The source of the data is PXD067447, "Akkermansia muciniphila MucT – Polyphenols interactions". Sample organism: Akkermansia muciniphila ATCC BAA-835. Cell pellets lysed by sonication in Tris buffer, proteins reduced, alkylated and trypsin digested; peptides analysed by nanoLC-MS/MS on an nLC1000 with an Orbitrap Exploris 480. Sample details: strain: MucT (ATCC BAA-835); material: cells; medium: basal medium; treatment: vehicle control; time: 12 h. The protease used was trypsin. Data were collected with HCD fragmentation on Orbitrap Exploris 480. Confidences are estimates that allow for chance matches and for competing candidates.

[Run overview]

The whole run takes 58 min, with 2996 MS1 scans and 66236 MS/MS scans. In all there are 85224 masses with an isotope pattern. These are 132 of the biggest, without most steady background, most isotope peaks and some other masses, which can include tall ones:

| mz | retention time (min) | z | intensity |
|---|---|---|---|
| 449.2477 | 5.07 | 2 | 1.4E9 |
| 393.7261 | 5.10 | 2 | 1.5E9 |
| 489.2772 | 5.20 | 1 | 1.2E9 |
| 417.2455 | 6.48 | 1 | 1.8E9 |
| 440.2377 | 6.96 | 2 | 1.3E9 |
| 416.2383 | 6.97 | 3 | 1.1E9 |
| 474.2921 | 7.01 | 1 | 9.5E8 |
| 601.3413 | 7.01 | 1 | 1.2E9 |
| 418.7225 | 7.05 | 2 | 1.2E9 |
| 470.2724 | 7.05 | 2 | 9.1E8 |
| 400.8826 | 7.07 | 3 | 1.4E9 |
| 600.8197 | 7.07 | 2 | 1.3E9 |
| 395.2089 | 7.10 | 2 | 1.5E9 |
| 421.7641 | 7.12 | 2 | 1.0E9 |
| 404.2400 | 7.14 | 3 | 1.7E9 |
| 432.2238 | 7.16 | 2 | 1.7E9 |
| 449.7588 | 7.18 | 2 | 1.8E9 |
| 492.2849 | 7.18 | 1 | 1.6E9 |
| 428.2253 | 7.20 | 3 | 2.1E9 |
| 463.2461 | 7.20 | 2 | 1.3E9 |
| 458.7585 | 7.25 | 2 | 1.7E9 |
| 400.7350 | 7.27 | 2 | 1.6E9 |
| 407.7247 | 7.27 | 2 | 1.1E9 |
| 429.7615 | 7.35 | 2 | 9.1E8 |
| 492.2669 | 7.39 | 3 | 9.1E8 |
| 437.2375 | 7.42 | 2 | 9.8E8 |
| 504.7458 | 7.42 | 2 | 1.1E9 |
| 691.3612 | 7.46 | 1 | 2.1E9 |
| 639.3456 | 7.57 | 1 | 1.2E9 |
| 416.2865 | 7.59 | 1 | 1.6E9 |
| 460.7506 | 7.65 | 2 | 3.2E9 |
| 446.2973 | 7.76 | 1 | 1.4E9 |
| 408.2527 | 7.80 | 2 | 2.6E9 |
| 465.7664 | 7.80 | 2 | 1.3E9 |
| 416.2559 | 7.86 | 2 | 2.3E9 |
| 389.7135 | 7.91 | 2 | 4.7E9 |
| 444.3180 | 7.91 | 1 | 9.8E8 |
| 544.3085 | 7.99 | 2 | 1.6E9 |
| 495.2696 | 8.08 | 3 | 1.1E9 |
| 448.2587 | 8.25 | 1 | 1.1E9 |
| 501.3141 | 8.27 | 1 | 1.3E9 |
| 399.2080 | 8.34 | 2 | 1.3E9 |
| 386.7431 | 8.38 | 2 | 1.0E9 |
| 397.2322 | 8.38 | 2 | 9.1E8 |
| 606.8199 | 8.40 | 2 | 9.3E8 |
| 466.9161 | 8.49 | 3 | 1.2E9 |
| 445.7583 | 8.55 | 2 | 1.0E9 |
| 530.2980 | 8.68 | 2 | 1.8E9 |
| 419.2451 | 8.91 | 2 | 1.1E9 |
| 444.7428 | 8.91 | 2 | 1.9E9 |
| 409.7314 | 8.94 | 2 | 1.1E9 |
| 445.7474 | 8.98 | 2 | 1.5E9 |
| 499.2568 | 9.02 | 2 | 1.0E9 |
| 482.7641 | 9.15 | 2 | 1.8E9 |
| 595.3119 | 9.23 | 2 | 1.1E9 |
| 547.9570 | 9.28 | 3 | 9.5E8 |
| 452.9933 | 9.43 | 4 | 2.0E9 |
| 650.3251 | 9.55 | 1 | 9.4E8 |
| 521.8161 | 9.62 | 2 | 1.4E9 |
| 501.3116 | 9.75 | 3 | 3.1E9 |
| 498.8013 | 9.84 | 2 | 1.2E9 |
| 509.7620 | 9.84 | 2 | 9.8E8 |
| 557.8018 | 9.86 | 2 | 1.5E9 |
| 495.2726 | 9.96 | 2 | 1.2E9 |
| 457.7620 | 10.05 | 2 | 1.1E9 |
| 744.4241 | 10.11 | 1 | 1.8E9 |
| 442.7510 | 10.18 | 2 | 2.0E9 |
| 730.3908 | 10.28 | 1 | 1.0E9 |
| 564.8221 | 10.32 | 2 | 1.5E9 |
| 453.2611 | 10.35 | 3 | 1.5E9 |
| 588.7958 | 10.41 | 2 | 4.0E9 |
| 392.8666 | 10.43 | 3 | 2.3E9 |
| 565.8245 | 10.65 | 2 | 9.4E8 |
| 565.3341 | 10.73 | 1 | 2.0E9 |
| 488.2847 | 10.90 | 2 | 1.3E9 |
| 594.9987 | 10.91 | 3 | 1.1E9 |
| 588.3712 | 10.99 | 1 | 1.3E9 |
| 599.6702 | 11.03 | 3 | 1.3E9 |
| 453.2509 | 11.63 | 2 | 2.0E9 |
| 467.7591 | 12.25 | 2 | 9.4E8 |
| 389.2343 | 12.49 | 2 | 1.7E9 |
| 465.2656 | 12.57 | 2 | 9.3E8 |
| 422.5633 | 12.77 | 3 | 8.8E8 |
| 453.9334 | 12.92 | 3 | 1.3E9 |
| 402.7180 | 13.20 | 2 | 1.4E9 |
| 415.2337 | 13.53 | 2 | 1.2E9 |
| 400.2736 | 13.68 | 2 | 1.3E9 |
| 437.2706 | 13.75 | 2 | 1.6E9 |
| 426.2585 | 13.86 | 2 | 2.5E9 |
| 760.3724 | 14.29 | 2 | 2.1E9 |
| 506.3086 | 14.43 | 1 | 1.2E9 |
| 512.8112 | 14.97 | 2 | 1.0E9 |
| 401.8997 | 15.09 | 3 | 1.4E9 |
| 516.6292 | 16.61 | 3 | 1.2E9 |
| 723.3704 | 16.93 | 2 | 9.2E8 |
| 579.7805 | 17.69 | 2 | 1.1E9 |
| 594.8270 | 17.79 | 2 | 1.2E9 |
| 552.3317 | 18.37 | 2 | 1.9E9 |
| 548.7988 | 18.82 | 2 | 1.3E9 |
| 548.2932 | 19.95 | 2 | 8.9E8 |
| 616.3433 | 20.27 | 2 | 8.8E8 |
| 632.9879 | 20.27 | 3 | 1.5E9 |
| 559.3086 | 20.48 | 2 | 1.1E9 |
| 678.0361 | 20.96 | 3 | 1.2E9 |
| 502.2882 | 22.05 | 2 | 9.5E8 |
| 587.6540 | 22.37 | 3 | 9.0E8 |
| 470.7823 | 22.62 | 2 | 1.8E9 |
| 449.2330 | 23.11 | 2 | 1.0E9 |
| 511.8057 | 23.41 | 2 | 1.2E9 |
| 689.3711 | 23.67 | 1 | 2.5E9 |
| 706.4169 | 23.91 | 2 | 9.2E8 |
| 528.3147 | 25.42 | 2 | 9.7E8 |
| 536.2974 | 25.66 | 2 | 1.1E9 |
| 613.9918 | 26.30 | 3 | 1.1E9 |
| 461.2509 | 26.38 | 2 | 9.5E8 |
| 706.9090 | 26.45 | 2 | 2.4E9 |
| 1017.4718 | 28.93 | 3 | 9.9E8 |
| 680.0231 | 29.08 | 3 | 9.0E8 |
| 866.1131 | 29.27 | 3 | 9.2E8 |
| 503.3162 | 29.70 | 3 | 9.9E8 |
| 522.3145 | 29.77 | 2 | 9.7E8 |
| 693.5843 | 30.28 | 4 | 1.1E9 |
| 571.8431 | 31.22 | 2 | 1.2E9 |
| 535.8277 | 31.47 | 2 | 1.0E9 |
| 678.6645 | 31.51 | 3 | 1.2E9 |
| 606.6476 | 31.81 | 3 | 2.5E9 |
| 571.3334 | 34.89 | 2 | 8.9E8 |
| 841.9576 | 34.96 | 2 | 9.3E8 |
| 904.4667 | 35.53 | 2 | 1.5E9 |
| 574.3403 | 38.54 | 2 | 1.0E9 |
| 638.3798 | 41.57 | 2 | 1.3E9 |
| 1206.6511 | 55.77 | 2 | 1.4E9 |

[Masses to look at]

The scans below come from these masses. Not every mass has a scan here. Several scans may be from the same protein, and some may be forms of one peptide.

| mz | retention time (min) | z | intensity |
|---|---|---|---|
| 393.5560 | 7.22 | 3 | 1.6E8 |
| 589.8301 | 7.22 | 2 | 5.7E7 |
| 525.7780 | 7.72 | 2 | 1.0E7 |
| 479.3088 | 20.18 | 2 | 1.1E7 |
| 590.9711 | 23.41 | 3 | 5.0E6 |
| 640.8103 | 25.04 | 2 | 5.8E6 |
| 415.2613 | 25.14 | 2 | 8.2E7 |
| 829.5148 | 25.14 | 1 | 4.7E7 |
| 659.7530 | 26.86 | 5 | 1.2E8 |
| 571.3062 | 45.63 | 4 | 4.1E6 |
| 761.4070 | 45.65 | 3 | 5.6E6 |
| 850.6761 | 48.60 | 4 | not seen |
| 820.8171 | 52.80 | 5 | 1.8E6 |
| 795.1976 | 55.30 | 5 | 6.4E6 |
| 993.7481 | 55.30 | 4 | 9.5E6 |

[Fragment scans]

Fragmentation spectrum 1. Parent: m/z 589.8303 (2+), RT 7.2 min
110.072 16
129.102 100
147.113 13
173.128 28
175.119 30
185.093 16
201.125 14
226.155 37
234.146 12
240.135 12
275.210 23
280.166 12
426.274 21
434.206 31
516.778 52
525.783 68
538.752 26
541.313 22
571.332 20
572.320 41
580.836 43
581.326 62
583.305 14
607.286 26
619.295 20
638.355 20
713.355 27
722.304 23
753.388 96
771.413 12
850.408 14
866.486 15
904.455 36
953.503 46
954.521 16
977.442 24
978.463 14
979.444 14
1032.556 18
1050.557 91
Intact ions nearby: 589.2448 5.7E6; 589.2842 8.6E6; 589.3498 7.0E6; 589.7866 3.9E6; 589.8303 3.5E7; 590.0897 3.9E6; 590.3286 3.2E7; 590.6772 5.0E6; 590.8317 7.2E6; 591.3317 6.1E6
Proposed peptide: KPSIPDEHKK
Assignment confidence: 99%
Annotated peaks: 110.07: imm(H), 129.10: y1-H2O, 147.11: y1, 173.13: int(SI-CO), 185.09: int(PS), 201.13: int(SI), 226.16: b2, 275.21: y2, 426.27: b4, 516.78: b9++, 525.78: y9++, 541.31: y4, 580.84: parent-H2O++, 581.33: parent-NH3++, 607.29: int(PDEHK), 638.36: b6, 753.39: y6, 866.49: y7, 904.46: b8, 953.50: y8, 1032.56: b9, 1050.56: y9

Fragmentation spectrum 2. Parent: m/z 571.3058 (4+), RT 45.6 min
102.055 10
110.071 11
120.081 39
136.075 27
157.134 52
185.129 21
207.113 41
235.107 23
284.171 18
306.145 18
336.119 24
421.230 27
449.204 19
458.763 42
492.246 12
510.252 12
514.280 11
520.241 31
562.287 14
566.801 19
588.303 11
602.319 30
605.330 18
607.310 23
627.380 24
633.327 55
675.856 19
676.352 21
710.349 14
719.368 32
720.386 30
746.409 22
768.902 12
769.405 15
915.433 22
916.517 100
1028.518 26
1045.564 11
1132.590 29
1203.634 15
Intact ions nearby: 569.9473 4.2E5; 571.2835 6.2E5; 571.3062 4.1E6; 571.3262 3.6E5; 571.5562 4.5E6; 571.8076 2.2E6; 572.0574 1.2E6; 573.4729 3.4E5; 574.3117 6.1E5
Proposed peptide: ALGDYLIVSFASEPVLWHHK
Assignment confidence: 99%
Annotated peaks: 102.06: imm(E), 110.07: imm(H), 120.08: imm(F), 136.08: imm(Y), 157.13: a2, 185.13: b2, 207.11: int(SF-CO), 235.11: int(SF), 284.17: y2, 306.15: int(SFA), 336.12: int(GDY), 421.23: y3, 449.20: int(LGDY), 458.76: y7++, 492.25: a5, 514.28: y8-H2O++, 520.24: b5, 566.80: y9++, 602.32: y10++, 605.33: a6, 607.31: y4, 633.33: b6, 675.86: y11++, 676.35: y11++ isotope, 719.37: y12++, 720.39: y5, 746.41: b7, 768.90: y13++, 769.41: y13++ isotope, 916.52: y7, 1028.52: y8-NH3, 1045.56: y8, 1132.59: y9, 1203.63: y10

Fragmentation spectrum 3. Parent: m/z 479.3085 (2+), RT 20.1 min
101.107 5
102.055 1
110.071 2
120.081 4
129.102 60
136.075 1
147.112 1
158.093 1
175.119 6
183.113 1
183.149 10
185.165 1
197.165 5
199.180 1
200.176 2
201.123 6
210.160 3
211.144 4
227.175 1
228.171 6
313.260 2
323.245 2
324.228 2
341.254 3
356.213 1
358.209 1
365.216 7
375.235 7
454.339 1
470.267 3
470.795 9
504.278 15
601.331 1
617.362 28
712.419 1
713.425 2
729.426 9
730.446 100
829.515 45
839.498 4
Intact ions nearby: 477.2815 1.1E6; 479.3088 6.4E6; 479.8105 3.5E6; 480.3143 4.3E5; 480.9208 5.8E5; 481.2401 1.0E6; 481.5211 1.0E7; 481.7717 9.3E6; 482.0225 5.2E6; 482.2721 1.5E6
Proposed peptide: KVLLESLR
Assignment confidence: 99%
Annotated peaks: 101.11: a1, 102.06: imm(E), 158.09: y1-NH3, 175.12: y1, 183.11: int(SL-H2O), 199.18: int(LL-CO), 200.18: a2, 201.12: int(SL), 210.16: b2-H2O, 211.14: b2-NH3, 227.18: int(LL), 228.17: b2, 313.26: a3, 323.25: b3-H2O, 324.23: b3-NH3, 341.25: b3, 358.21: y3-NH3, 375.24: y3, 454.34: b4, 470.80: parent-NH3++, 504.28: y4, 617.36: y5, 713.43: y6-NH3, 730.45: y6, 829.52: y7

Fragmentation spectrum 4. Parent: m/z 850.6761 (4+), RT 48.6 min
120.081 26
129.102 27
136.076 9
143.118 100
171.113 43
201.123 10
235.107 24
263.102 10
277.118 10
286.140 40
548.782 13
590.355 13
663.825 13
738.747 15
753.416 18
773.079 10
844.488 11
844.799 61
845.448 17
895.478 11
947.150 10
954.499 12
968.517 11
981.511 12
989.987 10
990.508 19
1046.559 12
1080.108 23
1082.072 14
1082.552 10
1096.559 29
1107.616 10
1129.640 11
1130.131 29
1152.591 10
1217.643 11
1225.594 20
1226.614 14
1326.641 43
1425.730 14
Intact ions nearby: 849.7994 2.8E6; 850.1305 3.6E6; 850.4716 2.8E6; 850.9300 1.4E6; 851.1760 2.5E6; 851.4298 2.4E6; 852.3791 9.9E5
Proposed peptide: GLDFEEEFLQEKPDILAVTEDDLYSDIKK
Assignment confidence: 90%
Annotated peaks: 120.08: imm(F), 129.10: y1-H2O, 136.08: imm(Y), 143.12: a2, 171.11: b2, 201.12: int(VT), 235.11: int(DF-CO), 263.10: int(DF), 277.12: int(FE), 286.14: b3, 548.78: y9++, 590.36: y5, 663.83: y11++, 753.42: y6, 981.51: y8, 1096.56: y9, 1152.59: b20++, 1225.59: y10, 1326.64: y11, 1425.73: y12

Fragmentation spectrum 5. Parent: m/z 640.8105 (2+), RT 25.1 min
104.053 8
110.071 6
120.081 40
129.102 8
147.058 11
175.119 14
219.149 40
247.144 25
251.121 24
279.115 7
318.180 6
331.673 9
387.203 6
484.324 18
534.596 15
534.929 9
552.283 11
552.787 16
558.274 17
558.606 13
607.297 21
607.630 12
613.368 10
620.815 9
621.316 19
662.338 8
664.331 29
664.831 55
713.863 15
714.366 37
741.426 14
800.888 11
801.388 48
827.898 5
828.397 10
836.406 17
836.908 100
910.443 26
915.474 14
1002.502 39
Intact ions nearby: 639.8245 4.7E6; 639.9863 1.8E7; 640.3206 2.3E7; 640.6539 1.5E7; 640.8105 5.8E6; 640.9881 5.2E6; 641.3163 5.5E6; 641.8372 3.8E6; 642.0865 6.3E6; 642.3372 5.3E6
Proposed peptide: MFSC(+71.04)QEPLVR
Assignment confidence: 90%
Annotated peaks: 104.05: imm(M), 120.08: imm(F), 175.12: y1, 251.12: a2, 279.12: b2, 484.32: y4, 613.37: y5, 741.43: y6, 915.47: y7, 1002.50: y8

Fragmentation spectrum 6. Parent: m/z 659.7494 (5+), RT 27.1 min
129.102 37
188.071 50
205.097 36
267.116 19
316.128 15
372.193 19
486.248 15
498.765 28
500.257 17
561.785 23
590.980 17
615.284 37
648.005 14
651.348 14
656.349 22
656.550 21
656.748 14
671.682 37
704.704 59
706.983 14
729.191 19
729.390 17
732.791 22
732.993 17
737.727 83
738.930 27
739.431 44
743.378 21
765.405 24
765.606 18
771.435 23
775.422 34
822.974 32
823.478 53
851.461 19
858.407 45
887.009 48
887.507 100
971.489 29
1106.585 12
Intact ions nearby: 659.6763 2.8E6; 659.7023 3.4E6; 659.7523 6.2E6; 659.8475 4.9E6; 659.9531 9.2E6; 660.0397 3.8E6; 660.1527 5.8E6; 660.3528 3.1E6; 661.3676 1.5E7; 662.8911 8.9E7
Proposed peptide: not identified

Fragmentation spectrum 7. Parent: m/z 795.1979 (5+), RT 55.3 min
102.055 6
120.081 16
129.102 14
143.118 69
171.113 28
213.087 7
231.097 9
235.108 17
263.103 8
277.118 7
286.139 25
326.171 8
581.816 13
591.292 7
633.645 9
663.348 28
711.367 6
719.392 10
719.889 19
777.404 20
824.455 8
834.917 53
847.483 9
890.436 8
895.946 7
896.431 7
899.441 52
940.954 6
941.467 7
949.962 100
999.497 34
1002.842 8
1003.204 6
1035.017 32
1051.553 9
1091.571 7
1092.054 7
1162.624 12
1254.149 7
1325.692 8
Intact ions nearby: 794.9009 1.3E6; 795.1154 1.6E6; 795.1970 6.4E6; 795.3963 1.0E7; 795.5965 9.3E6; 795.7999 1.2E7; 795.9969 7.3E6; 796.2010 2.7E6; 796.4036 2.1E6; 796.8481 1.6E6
Compared with scan 4, the neutral mass is about 572.28 Da heavier. The peaks in common include that scan's b2 and b3. Moved by the same mass, divided by the ion's charge: scan 4's y5 to 1162.62 (y10 here), y6 to 1325.69 (y11 here), y9++ to 834.92 (y14++ here), y11++ to 949.96 (y16++ here).
Proposed peptide: GLDFEEEFLQEKPDILAVTEDDLYSDIKKELCAR
Assignment confidence: 99%
Annotated peaks: 102.06: imm(E), 120.08: imm(F), 143.12: a2, 171.11: b2, 213.09: int(PD), 231.10: int(TE), 235.11: int(DF-CO), 263.10: int(DF), 277.12: int(FE), 286.14: b3, 326.17: int(PDI), 581.82: y10++, 591.29: y5, 633.65: y16+++, 663.35: y11++, 719.39: y6, 719.89: y12++, 777.40: y13++, 834.92: y14++, 847.48: y7, 890.44: y15-H2O++, 899.44: y15++, 940.95: y16-H2O++, 949.96: y16++, 999.50: y17++, 1035.02: y18++, 1051.55: y27+++, 1091.57: y19++, 1162.62: y10, 1254.15: y22++, 1325.69: y11

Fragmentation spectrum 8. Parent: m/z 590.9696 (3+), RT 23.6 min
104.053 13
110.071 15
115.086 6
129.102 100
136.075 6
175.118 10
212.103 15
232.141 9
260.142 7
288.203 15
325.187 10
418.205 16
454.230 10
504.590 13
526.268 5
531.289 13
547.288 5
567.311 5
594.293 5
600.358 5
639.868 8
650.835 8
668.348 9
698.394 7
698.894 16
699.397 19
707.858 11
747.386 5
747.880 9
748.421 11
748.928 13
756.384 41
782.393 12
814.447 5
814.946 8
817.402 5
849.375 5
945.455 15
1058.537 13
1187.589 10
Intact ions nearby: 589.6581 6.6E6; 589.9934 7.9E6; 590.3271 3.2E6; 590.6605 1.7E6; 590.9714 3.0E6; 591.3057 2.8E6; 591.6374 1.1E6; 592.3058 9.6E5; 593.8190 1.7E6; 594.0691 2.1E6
Proposed peptide: MKPNLELYNHLGEGR
Assignment confidence: 99%
Annotated peaks: 104.05: imm(M), 110.07: imm(H), 136.08: imm(Y), 175.12: y1, 212.10: int(PN), 232.14: y2, 260.14: b2, 325.19: int(PNL), 418.21: y4, 454.23: int(PNLE), 504.59: y13+++, 531.29: y5, 547.29: y14+++, 567.31: int(PNLEL), 594.29: y10++, 650.84: y11++, 668.35: y6, 707.86: y12++, 747.39: y13-H2O++, 756.38: y13++, 782.39: y7, 945.46: y8, 1058.54: y9, 1187.59: y10

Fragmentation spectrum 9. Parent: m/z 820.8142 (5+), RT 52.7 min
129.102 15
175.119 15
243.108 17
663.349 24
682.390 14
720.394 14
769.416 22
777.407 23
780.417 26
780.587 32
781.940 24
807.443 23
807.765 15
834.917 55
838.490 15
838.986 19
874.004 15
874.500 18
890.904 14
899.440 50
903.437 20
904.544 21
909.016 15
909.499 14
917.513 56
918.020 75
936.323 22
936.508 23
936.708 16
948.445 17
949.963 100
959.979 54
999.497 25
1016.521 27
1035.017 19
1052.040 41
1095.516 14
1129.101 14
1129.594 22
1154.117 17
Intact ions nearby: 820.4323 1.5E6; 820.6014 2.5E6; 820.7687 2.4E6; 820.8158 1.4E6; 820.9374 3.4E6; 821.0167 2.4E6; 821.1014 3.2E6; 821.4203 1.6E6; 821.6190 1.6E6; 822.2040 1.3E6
Against scan 7, the neutral mass is about 128.08 Da heavier. Shared peaks include that scan's y11++, y13++, y14++, y15++, y16++, y17++ and y18++.
Proposed peptide: KGLDFEEEFLQEKPDILAVTEDDLYSDIKKELCAR
Assignment confidence: 90%
Annotated peaks: 175.12: y1, 663.35: y11++, 777.41: y13++, 834.92: y14++, 899.44: y15++, 903.44: b15++, 949.96: y16++, 959.98: b16++, 999.50: y17++, 1016.52: b17++, 1035.02: y18++, 1052.04: b18++

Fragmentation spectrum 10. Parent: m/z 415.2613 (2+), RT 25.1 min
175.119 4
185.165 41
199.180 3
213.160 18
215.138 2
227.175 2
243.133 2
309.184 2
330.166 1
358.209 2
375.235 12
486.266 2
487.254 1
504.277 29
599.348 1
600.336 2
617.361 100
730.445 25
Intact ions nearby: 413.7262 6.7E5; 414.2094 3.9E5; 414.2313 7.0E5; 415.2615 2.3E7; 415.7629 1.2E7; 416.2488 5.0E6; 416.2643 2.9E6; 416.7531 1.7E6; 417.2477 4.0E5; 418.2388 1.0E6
Compared with scan 3, this peptide measures about 128.09 Da lighter. The peaks in common include scan 3's y1, y3, y4, y5 and y6. Moved by the same mass: scan 3's b3 to 213.16 (b2 here).
Proposed peptide: VLLESLR
Assignment confidence: 99%
Annotated peaks: 175.12: y1, 185.17: a2, 199.18: int(LL-CO), 213.16: b2, 215.14: int(LE-CO), 227.18: int(LL), 243.13: int(LE), 309.18: y5++, 330.17: int(LES), 358.21: y3-NH3, 375.24: y3, 486.27: y4-H2O, 487.25: y4-NH3, 504.28: y4, 599.35: y5-H2O, 600.34: y5-NH3, 617.36: y5, 730.45: y6

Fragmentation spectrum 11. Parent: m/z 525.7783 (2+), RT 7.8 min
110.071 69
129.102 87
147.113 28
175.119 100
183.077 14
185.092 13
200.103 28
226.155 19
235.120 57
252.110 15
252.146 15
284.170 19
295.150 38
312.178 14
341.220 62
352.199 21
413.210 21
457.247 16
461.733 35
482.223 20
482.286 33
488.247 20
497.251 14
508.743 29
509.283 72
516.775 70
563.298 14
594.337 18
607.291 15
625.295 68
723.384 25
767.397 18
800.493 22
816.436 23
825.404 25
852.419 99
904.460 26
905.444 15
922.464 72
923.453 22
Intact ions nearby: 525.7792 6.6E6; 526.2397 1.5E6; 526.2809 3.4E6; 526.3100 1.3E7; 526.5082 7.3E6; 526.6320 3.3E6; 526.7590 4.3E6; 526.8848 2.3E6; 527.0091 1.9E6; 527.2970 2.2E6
Compared with scan 1, this peptide measures about 128.10 Da lighter. The peaks in common include scan 1's b2, b8 and y1. Shifted by that mass, divided by the ion's charge: that scan's y4 to 413.21 (y3 here), y6 to 625.30 (y5 here), y8 to 825.40 (y7 here), y9 to 922.46 (y8 here), y9++ to 461.73 (y8++ here).
Proposed peptide: KPSIPDEHK
Assignment confidence: 90%
Annotated peaks: 110.07: imm(H), 129.10: y1-H2O, 147.11: y1, 226.16: b2, 284.17: y2, 413.21: y3, 461.73: y8++, 516.78: parent-H2O++, 607.29: y5-H2O, 625.30: y5, 767.40: b7, 825.40: y7, 904.46: b8, 905.44: y8-NH3, 922.46: y8

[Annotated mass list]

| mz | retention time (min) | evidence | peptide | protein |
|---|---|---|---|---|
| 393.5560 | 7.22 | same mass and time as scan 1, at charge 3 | KPSIPDEHKK | Cytidyltransferase-related domain protein (B2ULM4) |
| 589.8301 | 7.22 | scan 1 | KPSIPDEHKK | Cytidyltransferase-related domain protein (B2ULM4) |
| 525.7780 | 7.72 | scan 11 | KPSIPDEHK | Cytidyltransferase-related domain protein (B2ULM4) |
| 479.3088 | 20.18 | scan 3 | KVLLESLR | Cytidyltransferase-related domain protein (B2ULM4) |
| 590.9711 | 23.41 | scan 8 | MKPNLELYNHLGEGR | ybeY |
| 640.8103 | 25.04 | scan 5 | MFSC(+71.04)QEPLVR | ybeY |
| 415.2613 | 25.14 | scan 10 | VLLESLR | Cytidyltransferase-related domain protein (B2ULM4) |
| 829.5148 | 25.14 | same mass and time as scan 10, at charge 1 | VLLESLR | Cytidyltransferase-related domain protein (B2ULM4) |
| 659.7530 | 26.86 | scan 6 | not assigned | - |
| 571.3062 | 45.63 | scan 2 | ALGDYLIVSFASEPVLWHHK | Cytidyltransferase-related domain protein (B2ULM4) |
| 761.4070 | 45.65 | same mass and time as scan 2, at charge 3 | ALGDYLIVSFASEPVLWHHK | Cytidyltransferase-related domain protein (B2ULM4) |
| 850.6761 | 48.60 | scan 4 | GLDFEEEFLQEKPDILAVTEDDLYSDIKK | Cytidyltransferase-related domain protein (B2ULM4) |
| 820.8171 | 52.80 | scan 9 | KGLDFEEEFLQEKPDILAVTEDDLYSDIKKELCAR | Cytidyltransferase-related domain protein (B2ULM4) |
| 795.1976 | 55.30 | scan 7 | GLDFEEEFLQEKPDILAVTEDDLYSDIKKELCAR | Cytidyltransferase-related domain protein (B2ULM4) |
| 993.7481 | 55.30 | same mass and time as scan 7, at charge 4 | GLDFEEEFLQEKPDILAVTEDDLYSDIKKELCAR | Cytidyltransferase-related domain protein (B2ULM4) |

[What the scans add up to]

- Scans 1, 2, 3, 4, 7, 9, 10 and 11: 8 peptides of Cytidyltransferase-related domain protein (Amuc_1591, B2ULM4). These scans cover residues 26-45, 48-64 and 77-111 of its 363 residues.
- Scans 5 and 8: 2 peptides of Endoribonuclease YbeY (ybeY, B2UMF7). These scans cover residues 1-15 and 137-146 of its 165 residues.